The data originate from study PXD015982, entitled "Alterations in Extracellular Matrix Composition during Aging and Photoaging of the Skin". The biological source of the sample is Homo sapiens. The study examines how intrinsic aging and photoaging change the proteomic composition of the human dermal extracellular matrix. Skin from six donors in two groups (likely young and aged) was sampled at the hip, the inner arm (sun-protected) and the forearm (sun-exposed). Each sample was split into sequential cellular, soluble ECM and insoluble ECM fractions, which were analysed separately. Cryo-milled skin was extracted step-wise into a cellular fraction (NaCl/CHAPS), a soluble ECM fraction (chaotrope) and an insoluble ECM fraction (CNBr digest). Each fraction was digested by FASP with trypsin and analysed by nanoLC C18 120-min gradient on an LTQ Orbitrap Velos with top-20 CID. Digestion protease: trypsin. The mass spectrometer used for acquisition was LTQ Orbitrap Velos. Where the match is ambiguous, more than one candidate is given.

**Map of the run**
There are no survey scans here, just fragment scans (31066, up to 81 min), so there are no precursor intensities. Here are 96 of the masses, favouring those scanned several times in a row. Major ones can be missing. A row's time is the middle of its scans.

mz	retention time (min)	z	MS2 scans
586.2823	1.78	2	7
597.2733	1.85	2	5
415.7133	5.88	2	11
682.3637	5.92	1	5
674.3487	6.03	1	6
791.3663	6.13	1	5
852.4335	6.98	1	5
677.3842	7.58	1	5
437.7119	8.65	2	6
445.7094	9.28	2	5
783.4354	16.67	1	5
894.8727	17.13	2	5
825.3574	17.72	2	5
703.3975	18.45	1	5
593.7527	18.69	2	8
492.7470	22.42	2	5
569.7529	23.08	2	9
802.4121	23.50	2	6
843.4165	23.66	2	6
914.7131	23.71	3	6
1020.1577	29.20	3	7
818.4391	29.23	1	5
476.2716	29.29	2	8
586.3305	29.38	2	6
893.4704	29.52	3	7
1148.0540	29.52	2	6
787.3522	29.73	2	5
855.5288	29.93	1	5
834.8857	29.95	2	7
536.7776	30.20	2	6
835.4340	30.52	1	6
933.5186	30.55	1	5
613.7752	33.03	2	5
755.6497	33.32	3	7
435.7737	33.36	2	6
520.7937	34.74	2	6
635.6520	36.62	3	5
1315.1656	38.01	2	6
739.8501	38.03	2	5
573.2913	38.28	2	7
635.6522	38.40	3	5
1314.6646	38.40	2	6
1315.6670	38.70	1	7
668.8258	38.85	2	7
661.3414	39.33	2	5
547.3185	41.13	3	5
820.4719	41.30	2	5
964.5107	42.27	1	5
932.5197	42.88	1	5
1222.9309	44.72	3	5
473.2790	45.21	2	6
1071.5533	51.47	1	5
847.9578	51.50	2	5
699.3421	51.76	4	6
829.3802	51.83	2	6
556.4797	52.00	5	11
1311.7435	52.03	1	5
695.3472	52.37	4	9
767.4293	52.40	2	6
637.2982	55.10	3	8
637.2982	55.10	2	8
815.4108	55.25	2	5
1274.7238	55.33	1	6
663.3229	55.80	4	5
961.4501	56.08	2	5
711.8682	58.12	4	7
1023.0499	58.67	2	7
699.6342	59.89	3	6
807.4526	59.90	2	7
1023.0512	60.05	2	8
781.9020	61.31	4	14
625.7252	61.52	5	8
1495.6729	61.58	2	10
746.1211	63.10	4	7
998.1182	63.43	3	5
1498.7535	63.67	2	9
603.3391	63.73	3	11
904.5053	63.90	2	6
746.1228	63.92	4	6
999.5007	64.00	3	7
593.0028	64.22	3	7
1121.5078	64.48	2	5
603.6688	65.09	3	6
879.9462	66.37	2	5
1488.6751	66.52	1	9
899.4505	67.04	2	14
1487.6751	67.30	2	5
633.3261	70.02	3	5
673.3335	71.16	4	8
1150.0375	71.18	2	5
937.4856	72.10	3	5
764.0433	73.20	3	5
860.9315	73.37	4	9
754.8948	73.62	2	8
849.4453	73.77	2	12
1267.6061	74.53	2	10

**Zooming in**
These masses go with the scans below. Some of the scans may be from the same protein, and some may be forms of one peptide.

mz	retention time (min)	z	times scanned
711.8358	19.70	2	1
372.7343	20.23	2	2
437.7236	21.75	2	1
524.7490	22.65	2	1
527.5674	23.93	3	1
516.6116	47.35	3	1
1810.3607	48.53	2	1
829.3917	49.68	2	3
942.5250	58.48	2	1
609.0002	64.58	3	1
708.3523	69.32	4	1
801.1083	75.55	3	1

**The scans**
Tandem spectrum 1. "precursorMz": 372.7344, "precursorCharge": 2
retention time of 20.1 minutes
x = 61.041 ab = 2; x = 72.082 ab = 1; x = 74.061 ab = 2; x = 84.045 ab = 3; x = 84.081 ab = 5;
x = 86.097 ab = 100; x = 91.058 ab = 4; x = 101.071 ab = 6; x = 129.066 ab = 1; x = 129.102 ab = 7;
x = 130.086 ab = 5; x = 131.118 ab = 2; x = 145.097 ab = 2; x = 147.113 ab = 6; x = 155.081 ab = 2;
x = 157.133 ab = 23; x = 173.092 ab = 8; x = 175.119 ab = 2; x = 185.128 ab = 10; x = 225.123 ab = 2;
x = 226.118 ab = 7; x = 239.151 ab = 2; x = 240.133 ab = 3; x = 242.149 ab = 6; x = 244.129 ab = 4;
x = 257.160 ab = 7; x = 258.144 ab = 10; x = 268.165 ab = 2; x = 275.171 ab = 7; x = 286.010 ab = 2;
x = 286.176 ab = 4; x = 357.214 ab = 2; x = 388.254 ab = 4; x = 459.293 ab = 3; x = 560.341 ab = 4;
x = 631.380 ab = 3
Identified fragments:
  74.061 Imm-T
  84.045 Imm-Q-NH3
  84.081 Imm-K-NH3
  86.097 Imm-L/I
  101.071 Imm-Q
  129.102 y_1-H2O+
  130.086 y_1-NH3+
  145.097 AT-CO internal
  147.113 y_1+
  155.081 AT-H2O internal
  157.133 a_2+
  173.092 AT internal
  185.128 b_2+
  226.118 ATA-H2O internal
  242.149 LQ internal
  244.129 ATA internal
  257.160 y_2-H2O+
  258.144 y_2-NH3+
  268.165 b_3-H2O+
  275.171 y_2+
  286.176 b_3+
  357.214 b_4+
  388.254 y_3+
  459.293 y_4+
  560.341 y_5+
  631.380 y_6+
Call: LATALQK (99%)

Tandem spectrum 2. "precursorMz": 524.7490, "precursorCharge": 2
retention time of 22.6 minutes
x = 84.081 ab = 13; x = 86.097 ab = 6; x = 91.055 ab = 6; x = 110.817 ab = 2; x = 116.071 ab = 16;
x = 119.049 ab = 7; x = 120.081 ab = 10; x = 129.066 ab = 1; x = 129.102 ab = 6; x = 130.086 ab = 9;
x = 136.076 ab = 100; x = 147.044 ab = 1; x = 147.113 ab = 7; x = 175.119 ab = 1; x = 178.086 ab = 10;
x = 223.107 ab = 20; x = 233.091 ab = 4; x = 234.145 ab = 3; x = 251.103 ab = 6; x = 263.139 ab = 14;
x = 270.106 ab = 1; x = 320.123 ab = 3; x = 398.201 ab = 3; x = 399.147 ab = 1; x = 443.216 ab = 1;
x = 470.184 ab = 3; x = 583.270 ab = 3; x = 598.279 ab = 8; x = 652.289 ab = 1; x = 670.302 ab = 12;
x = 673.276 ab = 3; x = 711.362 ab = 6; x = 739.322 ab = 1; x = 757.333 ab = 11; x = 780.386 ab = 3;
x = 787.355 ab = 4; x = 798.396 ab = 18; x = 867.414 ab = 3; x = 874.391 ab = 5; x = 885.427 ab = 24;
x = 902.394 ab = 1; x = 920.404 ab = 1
Identified fragments:
  84.081 Imm-K-NH3
  86.097 Imm-L/I
  129.102 y_1-H2O+
  130.086 y_1-NH3+
  136.076 Imm-Y
  147.113 y_1+
  223.107 a_2+
  233.091 b_2-H2O+
  234.145 y_2+
  251.103 b_2+
  320.123 b_3-H2O+
  443.216 y_9++
  598.279 y_6+
  673.276 b_6+
  711.362 y_7+
  780.386 y_8-H2O+
  798.396 y_8+
  867.414 y_9-H2O+
  874.391 a_9+
  885.427 y_9+
  902.394 b_9+
Call: YSSLAEAASK with a sodium ion in place of a proton (+21.982 Da); the site is not settled (90%)

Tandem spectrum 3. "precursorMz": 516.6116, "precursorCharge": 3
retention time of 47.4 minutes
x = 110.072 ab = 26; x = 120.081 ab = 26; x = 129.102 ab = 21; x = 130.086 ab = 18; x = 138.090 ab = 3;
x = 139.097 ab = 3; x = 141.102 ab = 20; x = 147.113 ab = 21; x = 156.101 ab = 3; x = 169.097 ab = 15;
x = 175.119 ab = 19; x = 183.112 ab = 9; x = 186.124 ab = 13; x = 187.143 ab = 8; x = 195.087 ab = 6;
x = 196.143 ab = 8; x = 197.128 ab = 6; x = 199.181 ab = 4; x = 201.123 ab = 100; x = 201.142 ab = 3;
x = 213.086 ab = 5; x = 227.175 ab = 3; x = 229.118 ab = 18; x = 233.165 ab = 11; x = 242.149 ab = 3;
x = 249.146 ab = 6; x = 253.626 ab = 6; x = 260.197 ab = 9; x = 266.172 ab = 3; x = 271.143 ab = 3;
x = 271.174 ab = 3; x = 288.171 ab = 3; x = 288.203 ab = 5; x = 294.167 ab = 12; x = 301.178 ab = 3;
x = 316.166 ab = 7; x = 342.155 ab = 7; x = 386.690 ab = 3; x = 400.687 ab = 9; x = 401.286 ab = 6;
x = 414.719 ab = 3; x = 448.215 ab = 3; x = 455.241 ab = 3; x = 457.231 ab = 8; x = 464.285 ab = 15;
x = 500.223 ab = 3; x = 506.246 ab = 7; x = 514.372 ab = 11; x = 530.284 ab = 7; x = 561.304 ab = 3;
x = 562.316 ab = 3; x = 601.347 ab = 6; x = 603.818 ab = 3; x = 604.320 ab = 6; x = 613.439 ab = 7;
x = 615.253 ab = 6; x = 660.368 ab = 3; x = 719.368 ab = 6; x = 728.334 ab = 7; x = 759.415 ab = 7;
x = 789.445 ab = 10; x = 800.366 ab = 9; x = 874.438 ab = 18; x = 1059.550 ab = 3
Identified fragments:
  110.072 Imm-H
  120.081 Imm-F
  129.102 y_1-H2O+
  130.086 y_1-NH3+
  147.113 y_1+
  195.087 HG internal
  199.181 LL-CO internal
  201.123 a_2+
  227.175 LL internal
  229.118 b_2+
  260.197 y_2+
  301.178 y_5++
  342.155 HGF internal
  386.690 b_6-NH3++
  455.241 HGFL internal
  464.285 y_4+
  530.284 y_9++
  561.304 LFK(+57.02)D internal
  601.347 y_5+
  603.818 y_10++
  660.368 y_11++
  759.415 y_7+
  874.438 y_8+
  1059.550 y_9+
Call: DLLFK(+57.02)DSAHGFLK (90%)

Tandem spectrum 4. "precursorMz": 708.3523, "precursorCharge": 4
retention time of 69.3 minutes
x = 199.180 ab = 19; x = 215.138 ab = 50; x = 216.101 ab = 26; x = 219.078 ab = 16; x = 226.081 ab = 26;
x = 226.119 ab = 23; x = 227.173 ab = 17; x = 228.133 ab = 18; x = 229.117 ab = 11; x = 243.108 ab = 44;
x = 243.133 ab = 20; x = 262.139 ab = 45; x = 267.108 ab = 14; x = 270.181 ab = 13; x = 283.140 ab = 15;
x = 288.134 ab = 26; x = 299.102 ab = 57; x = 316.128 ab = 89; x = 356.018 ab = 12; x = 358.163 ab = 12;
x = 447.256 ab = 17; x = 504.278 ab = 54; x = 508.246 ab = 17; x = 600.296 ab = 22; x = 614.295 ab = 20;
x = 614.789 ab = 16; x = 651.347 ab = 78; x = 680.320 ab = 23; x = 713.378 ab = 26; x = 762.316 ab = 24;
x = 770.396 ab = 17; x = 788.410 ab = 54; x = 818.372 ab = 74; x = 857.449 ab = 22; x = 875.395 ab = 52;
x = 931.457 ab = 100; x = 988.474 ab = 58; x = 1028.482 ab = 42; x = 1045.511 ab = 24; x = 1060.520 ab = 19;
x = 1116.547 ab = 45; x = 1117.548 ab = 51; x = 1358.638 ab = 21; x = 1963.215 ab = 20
Identified fragments:
  199.180 LI-CO internal
  215.138 EL-CO internal
  219.078 b_2+
  227.173 LI internal
  228.133 LN internal
  229.117 DL internal
  243.108 NQ internal
  243.133 EL internal
  262.139 y_2+
  267.108 EH internal
  288.134 WE-CO internal
  316.128 WE internal
  358.163 EDL internal
  447.256 y_3+
  504.278 y_4+
  614.295 y_10-NH3++
  614.789 b_11-H2O++
  651.347 y_5+
  770.396 y_6-H2O+
  788.410 y_6+
  818.372 b_8+
  931.457 b_9+
  1028.482 y_8-NH3+
  1045.511 y_8+
  1116.547 y_9+
  1117.548 b_10+
  1358.638 y_11+
Call: SMGGKEDLIWELLNQAQEHFGK(+57.02)DK (75%)

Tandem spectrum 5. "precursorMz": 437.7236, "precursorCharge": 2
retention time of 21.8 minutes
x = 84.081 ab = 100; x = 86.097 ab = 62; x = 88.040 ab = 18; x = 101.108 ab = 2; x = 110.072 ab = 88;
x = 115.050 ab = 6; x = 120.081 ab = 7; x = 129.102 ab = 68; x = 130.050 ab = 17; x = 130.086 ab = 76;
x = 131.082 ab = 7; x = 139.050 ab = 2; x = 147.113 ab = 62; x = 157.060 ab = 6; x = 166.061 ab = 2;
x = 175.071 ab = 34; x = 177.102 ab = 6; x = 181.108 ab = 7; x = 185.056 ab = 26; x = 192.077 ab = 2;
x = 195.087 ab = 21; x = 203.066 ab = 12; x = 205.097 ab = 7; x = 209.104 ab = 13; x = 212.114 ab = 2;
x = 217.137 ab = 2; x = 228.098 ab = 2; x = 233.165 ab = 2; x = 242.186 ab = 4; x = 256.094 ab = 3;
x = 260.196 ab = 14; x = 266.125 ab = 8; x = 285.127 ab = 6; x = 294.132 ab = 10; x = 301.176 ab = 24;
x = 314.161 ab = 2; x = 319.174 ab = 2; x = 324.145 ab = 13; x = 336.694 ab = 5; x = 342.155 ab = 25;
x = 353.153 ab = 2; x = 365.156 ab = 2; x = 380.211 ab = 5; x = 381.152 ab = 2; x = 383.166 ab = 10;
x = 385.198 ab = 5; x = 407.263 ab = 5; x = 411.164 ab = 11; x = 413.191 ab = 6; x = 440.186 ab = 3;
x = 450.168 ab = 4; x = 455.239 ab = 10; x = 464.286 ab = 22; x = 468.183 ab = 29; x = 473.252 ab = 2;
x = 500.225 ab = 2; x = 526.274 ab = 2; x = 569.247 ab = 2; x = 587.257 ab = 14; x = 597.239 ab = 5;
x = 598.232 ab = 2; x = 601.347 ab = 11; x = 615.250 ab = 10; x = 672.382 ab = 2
Against scan 3, this peptide measures about 673.38 Da lighter. Recurring here: scan 3's y_1+, y_2+, y_4+, y_5+ and y_5++.
Identified fragments:
  84.081 Imm-K-NH3
  86.097 Imm-L/I
  88.040 a_1+
  101.108 Imm-K
  110.072 Imm-H
  120.081 Imm-F
  129.102 y_1-H2O+
  130.086 y_1-NH3+
  147.113 y_1+
  175.071 a_2+
  177.102 GF-CO internal
  181.108 AH-CO internal
  185.056 b_2-H2O+
  195.087 HG internal
  203.066 b_2+
  205.097 GF internal
  209.104 AH internal
  242.186 y_2-H2O+
  256.094 b_3-H2O+
  260.196 y_2+
  266.125 AHG internal
  301.176 y_5++
  336.694 y_6++
  342.155 HGF internal
  353.153 SAHG internal
  380.211 y_7++
  383.166 a_4+
  407.263 y_3+
  411.164 b_4+
  413.191 AHGF internal
  440.186 a_5+
  450.168 b_5-H2O+
  455.239 HGFL internal
  464.286 y_4+
  468.183 b_5+
  587.257 a_6+
  597.239 b_6-H2O+
  601.347 y_5+
  615.250 b_6+
  672.382 y_6+
Call: DSAHGFLK (99%)

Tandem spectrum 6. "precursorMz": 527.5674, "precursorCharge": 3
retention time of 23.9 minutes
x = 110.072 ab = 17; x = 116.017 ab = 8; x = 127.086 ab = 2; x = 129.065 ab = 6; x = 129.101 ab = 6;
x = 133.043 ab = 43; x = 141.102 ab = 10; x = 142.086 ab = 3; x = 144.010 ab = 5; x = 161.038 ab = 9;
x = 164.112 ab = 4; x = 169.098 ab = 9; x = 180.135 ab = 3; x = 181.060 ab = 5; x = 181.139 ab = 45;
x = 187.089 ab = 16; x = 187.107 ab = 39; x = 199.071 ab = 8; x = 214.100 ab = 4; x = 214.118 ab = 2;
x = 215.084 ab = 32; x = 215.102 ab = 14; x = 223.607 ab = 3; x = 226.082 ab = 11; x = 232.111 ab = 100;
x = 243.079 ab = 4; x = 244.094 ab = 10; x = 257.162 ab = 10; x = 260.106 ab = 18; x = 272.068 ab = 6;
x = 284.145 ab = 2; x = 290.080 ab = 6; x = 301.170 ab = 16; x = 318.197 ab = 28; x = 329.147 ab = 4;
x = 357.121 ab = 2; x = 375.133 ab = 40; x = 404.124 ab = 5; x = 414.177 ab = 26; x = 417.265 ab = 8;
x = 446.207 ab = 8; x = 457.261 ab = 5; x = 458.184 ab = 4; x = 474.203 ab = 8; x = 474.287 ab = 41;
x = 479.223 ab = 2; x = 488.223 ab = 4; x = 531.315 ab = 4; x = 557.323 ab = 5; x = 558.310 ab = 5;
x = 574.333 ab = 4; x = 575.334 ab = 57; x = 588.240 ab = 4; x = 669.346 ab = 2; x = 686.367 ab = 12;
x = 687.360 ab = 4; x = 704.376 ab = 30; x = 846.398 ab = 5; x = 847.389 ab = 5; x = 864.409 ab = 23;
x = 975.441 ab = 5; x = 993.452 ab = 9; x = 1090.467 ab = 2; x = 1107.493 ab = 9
Identified fragments:
  110.072 Imm-H
  133.043 a_1+
  164.112 y_1-NH3+
  181.139 y_1+
  187.107 VD-CO internal
  214.118 VN internal
  215.102 VD internal
  226.082 NE-H2O internal
  232.111 a_2+
  244.094 NE internal
  260.106 b_2+
  272.068 EC(+57.02)-H2O internal
  290.080 EC(+57.02) internal
  301.170 y_2-NH3+
  318.197 y_2+
  329.147 DVN internal
  357.121 b_3-H2O+
  375.133 b_3+
  404.124 NEC(+57.02) internal
  417.265 y_3+
  446.207 a_4+
  457.261 y_4-NH3+
  458.184 DVNE internal
  474.203 b_4+
  474.287 y_4+
  488.223 y_8-H2O++
  557.323 y_5-H2O+
  558.310 y_5-NH3+
  575.334 y_5+
  588.240 b_5+
  686.367 y_6-H2O+
  704.376 y_6+
  846.398 y_7-H2O+
  847.389 y_7-NH3+
  864.409 y_7+
  975.441 y_8-H2O+
  993.452 y_8+
  1090.467 y_9-NH3+
  1107.493 y_9+
Call: C(+57.02)VDVNEC(+57.02)ETGVHR(+6.02) (99%)

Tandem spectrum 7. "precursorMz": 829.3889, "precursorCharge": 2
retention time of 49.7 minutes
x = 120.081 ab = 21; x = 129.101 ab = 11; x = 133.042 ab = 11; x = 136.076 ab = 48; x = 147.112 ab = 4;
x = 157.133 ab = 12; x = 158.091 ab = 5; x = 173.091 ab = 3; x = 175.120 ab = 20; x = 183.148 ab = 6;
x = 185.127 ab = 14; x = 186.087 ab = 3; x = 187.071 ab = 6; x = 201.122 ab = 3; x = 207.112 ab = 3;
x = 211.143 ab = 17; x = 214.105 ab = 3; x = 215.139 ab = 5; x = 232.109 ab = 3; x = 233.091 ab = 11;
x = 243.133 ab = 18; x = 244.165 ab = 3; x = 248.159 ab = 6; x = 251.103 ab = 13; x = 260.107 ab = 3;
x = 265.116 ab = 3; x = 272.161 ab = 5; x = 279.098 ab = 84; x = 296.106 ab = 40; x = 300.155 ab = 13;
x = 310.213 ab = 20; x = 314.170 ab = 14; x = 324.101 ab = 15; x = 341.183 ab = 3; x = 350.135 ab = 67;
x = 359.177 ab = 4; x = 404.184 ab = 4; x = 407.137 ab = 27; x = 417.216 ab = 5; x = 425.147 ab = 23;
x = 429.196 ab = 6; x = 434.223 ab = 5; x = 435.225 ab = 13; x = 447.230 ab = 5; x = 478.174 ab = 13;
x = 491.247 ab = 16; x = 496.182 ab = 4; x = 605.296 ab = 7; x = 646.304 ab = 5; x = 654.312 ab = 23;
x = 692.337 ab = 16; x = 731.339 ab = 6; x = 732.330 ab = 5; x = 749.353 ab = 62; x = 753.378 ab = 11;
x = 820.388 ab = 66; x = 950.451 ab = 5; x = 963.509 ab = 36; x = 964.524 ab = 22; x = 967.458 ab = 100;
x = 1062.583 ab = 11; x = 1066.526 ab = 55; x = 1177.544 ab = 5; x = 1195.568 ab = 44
Identified fragments:
  120.081 Imm-F
  136.076 Imm-Y
  157.133 AL-CO internal
  158.091 y_1-NH3+
  175.120 y_1+
  185.127 AL internal
  186.087 GQ internal
  187.071 DA internal
  215.139 LE-CO internal
  243.133 LE internal
  251.103 a_2+
  279.098 b_2+
  300.155 DAL internal
  314.170 ALE internal
  350.135 b_3+
  429.196 DALE internal
  447.230 y_4+
  605.296 y_6+
  692.337 y_7+
  731.339 y_8-H2O+
  732.330 y_8-NH3+
  749.353 y_8+
  820.388 y_9+
  967.458 y_10+
  1066.526 y_11+
  1195.568 y_12+
Call: YDALEVFAGSGTSGQR (90%)
Likely interfering peptide: C(+57.02)YTAVVPLVYGGETK/2 at m/z 828.92, with y_1+ 147.112, y_2+ 248.159, b_2+ 324.101, b_3+ 425.147, y_4+ 434.223, y_5+ 491.247, b_4+ 496.182, y_6+ 654.312, y_7+ 753.378, y_9+ 963.509, y_10+ 1062.583

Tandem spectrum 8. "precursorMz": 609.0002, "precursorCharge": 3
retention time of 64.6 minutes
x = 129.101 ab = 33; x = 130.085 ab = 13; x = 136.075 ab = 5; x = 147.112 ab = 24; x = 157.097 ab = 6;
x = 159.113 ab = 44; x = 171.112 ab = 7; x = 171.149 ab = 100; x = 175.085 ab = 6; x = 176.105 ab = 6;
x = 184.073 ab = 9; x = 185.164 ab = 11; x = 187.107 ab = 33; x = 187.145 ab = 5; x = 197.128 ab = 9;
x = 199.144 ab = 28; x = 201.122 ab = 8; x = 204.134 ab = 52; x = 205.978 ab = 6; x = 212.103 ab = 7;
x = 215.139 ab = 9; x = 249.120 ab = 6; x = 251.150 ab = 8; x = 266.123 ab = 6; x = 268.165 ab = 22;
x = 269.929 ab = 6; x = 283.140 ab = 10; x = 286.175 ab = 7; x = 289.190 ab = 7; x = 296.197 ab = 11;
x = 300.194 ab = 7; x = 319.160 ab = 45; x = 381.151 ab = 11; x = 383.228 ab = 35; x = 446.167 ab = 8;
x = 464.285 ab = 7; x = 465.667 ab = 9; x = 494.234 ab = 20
Identified fragments:
  129.101 y_1-H2O+
  130.085 y_1-NH3+
  147.112 y_1+
  157.097 VG internal
  159.113 y_3++
  171.112 GL internal
  171.149 a_2+
  187.107 y_2-NH3+
  187.145 TL-CO internal
  197.128 TL-H2O internal
  199.144 b_2+
  201.122 LS internal
  204.134 y_2+
  215.139 TL internal
  268.165 TLA-H2O internal
  286.175 TLA internal
  289.190 y_5++
  300.194 y_3-NH3+
  383.228 y_7++
  464.285 y_4+
Call: VVGLSC(+57.02)TLATGSTLFLGK isolated at M+1 (70%)

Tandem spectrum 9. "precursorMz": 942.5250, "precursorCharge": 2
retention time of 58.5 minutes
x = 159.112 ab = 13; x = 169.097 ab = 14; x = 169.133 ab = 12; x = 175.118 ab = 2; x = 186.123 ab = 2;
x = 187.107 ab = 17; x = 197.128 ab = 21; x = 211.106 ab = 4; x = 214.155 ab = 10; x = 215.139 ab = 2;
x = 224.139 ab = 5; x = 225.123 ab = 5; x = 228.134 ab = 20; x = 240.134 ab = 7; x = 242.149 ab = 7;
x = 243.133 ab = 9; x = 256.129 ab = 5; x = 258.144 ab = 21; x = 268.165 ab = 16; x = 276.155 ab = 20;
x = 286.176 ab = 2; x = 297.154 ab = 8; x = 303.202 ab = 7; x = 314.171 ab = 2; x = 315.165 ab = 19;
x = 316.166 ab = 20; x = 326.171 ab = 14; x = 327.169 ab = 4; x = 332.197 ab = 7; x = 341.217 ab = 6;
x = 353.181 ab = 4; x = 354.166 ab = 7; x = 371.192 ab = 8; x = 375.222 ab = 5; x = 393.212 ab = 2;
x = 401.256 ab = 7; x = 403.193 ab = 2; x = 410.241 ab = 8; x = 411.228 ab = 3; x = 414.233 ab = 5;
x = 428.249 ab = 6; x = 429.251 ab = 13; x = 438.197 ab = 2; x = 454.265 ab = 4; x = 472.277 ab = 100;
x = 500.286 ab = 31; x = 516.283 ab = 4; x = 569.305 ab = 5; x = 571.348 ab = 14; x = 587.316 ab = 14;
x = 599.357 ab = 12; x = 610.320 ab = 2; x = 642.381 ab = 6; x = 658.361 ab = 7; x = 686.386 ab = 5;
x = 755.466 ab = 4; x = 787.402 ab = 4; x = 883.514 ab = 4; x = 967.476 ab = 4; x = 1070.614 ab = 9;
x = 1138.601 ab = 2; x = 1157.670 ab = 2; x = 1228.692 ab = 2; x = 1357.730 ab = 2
Identified fragments:
  159.112 a_2+
  169.097 b_2-H2O+
  169.133 VP-CO internal
  187.107 b_2+
  197.128 VP internal
  214.155 QL-CO internal
  215.139 LE-CO internal
  225.123 LE-H2O internal
  228.134 VQ internal
  242.149 QL internal
  243.133 LE internal
  256.129 ASP internal
  258.144 y_2-H2O+
  268.165 b_3-H2O+
  276.155 y_2+
  286.176 b_3+
  297.154 SVQ-H2O internal
  314.171 LEA internal
  315.165 SVQ internal
  316.166 PAF internal
  326.171 PVE internal
  332.197 AFL internal
  341.217 VQL internal
  353.181 QLE-H2O internal
  371.192 QLE internal
  375.222 y_3+
  414.233 b_4+
  428.249 SVQL internal
  429.251 PAFL internal
  454.265 y_4-H2O+
  472.277 y_4+
  500.286 PAFLA internal
  571.348 y_5+
  599.357 PAFLAV internal
  642.381 y_6+
  755.466 y_7+
  1070.614 y_10+
  1228.692 y_12+
  1357.730 y_13+
Call: VSVQLEASPAFLAVPVEK (99%)

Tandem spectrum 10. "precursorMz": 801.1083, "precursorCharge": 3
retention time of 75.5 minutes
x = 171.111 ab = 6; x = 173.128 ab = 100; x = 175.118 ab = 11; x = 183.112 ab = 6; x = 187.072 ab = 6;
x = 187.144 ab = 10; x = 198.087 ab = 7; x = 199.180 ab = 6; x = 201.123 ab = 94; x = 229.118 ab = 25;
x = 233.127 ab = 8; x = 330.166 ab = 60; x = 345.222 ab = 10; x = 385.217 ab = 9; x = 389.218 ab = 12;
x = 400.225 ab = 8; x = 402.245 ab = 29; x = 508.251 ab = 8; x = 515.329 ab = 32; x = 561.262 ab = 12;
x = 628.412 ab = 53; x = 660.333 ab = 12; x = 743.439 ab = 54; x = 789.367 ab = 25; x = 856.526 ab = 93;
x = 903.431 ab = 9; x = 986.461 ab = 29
Identified fragments:
  171.111 LG internal
  173.128 a_2+
  175.118 y_1+
  183.112 b_2-H2O+
  201.123 b_2+
  229.118 VE internal
  330.166 b_3+
  345.222 y_3+
  385.217 y_4-NH3+
  389.218 PYK internal
  400.225 b_7-H2O++
  402.245 y_4+
  515.329 y_5+
  561.262 PYKGD internal
  628.412 y_6+
  660.333 PYKGDV internal
  743.439 y_7+
  856.526 y_8+
Call: TVEVPYKGDVENTILDILGGLR (90%)

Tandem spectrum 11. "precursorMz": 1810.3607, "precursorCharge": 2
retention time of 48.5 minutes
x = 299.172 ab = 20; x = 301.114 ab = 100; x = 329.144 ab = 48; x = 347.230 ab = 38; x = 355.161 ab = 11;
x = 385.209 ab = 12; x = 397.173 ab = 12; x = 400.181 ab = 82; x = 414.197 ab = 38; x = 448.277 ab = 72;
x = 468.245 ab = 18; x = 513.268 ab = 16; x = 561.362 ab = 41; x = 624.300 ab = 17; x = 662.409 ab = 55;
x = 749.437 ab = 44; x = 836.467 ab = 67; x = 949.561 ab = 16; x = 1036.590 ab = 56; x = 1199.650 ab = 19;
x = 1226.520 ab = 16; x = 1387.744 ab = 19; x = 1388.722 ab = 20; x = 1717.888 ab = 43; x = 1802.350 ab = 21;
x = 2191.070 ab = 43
Identified fragments:
  299.172 NAL internal
  301.114 DNA internal
  329.144 b_3+
  347.230 y_3+
  400.181 b_4+
  414.197 DNAL internal
  448.277 y_4+
  513.268 b_5+
  561.362 y_5+
  624.300 b_6-NH3+
  662.409 y_6+
  749.437 y_7+
  836.467 y_8+
  949.561 y_9+
  1036.590 y_10+
  1199.650 y_11+
  1226.520 b_12-NH3+
  1387.744 y_13+
  1717.888 y_16+
  2191.070 y_20+
Call: VDNALQSGNSQESVTEQDSKDSTYSLSSTLTLSK (90%)

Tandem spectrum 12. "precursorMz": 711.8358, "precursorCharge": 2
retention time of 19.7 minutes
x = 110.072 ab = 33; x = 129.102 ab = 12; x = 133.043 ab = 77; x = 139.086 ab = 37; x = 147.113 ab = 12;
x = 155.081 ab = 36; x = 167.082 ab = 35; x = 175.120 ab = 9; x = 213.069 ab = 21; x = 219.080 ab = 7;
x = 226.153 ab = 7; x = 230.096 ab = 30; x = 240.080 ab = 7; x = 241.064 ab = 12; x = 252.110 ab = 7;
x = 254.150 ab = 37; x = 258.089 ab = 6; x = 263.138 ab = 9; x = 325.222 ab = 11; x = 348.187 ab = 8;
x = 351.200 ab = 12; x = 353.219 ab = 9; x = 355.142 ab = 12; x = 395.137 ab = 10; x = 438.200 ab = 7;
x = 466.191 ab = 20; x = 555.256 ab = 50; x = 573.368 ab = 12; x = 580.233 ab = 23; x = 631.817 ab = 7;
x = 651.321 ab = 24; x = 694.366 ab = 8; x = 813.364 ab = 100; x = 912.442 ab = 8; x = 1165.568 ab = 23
Identified fragments:
  110.072 Imm-H
  129.102 y_1-H2O+
  133.043 a_1+
  147.113 y_1+
  155.081 PG internal
  230.096 a_2+
  240.080 b_2-H2O+
  252.110 HN internal
  254.150 PGV internal
  258.089 b_2+
  348.187 y_3+
  351.200 PPGV internal
  353.219 PGVV internal
  355.142 b_3+
  631.817 y_12++
  813.364 y_7+
  1165.568 y_11+
Call: C(+57.02)PPGVVPAC(+57.02)HNSK (99%)

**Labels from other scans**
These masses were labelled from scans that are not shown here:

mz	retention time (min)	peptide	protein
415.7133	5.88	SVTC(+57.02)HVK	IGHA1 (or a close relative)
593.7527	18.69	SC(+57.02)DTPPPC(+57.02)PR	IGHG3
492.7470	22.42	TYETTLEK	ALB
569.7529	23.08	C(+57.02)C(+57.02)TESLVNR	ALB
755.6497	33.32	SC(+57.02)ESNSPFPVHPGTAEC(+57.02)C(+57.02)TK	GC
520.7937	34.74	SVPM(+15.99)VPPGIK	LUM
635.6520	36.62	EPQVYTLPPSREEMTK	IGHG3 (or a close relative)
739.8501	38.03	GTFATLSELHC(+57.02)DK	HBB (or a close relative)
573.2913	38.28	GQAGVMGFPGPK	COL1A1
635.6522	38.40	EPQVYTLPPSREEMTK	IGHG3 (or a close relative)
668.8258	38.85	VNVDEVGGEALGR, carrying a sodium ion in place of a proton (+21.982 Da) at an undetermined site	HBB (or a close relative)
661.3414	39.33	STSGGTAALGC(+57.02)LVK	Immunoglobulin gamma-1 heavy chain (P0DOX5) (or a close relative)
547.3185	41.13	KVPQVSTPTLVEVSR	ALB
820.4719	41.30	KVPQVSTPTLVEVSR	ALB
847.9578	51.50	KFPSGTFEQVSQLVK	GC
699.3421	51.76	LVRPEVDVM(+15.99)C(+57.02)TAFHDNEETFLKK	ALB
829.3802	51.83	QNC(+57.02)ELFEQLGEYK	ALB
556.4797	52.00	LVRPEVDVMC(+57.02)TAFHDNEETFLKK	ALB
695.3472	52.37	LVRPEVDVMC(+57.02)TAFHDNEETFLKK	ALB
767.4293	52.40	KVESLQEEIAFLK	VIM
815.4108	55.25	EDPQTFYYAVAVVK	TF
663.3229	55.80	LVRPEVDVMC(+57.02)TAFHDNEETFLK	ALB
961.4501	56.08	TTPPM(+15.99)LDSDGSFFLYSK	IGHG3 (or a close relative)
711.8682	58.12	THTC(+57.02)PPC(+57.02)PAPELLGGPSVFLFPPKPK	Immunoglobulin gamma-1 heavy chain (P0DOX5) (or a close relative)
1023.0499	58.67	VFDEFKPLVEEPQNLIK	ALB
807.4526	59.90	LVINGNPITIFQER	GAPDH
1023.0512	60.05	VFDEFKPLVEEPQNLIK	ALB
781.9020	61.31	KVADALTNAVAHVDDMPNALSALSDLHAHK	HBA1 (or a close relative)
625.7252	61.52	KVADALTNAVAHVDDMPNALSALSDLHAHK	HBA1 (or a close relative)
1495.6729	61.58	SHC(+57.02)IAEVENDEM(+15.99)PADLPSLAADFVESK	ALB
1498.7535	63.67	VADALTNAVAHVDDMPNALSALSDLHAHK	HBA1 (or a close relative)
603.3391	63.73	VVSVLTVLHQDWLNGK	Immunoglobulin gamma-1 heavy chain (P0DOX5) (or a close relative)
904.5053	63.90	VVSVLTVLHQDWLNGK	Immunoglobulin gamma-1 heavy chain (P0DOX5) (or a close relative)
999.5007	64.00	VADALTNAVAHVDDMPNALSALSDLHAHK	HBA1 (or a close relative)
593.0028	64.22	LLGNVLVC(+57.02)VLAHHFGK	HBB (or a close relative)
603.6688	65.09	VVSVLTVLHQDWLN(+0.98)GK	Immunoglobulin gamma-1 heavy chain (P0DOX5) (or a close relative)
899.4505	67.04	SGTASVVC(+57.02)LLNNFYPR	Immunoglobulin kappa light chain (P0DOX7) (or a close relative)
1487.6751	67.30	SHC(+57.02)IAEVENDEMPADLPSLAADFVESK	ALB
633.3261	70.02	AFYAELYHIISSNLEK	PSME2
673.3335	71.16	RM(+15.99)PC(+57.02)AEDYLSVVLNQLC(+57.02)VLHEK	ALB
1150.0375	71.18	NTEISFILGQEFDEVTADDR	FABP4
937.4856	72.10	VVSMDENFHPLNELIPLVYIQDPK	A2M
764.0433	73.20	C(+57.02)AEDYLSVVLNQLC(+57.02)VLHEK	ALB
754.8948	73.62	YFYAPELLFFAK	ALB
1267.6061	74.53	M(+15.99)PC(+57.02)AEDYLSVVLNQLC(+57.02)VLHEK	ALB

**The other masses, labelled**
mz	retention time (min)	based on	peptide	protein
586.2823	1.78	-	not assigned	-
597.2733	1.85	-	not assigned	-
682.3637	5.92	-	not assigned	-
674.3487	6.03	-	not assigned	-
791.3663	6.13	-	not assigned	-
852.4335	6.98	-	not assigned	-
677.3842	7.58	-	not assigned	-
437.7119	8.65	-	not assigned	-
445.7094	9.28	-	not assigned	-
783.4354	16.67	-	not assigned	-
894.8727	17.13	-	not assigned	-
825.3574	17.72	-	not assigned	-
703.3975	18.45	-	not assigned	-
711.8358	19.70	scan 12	C(+57.02)PPGVVPAC(+57.02)HNSK	FASN
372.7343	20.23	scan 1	LATALQK	TPM4 (or a close relative)
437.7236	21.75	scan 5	DSAHGFLK	TF
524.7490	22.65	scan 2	YSSLAEAASK with a sodium ion in place of a proton (+21.982 Da) (unlocalised)	CA1
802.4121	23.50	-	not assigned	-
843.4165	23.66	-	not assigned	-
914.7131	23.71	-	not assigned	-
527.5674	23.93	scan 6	C(+57.02)VDVNEC(+57.02)ETGVHR(+6.02)	FBLN2
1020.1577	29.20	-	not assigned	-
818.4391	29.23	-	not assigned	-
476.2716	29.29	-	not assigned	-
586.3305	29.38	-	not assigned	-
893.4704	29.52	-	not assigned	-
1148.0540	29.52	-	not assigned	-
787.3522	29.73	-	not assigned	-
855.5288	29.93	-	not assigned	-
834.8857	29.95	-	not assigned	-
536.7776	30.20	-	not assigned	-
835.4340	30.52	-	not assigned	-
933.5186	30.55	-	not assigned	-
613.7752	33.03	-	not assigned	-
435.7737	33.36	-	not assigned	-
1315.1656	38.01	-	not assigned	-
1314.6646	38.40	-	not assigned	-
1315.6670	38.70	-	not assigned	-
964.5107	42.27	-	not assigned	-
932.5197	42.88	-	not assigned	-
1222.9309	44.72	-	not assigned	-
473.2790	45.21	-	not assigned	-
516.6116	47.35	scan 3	DLLFK(+57.02)DSAHGFLK	TF
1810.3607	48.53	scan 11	VDNALQSGNSQESVTEQDSKDSTYSLSSTLTLSK	Immunoglobulin kappa light chain (P0DOX7) (or a close relative)
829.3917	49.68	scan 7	YDALEVFAGSGTSGQR	PCOLCE
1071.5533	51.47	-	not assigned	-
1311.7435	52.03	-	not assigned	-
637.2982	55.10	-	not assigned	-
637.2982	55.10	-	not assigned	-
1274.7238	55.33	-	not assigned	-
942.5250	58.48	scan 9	VSVQLEASPAFLAVPVEK	A2M
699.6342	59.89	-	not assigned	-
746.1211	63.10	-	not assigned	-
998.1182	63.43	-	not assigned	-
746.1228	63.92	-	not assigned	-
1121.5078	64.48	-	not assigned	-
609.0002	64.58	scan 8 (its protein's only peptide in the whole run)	VVGLSC(+57.02)TLATGSTLFLGK isolated at M+1 (uncertain)	CLCNKA, if the peptide is right (rests on one peptide)
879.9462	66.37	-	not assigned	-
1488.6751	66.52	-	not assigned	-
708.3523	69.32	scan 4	SMGGKEDLIWELLNQAQEHFGK(+57.02)DK (uncertain)	TF, if the peptide is right
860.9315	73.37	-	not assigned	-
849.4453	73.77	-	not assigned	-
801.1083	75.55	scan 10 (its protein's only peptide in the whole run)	TVEVPYKGDVENTILDILGGLR	GMPR (rests on one peptide)

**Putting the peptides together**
- Scans 3 and 5: 2 peptides of Serotransferrin (TF, P02787). These scans cover residues 311-323 of its 698 residues. Scan 4 may belong here too.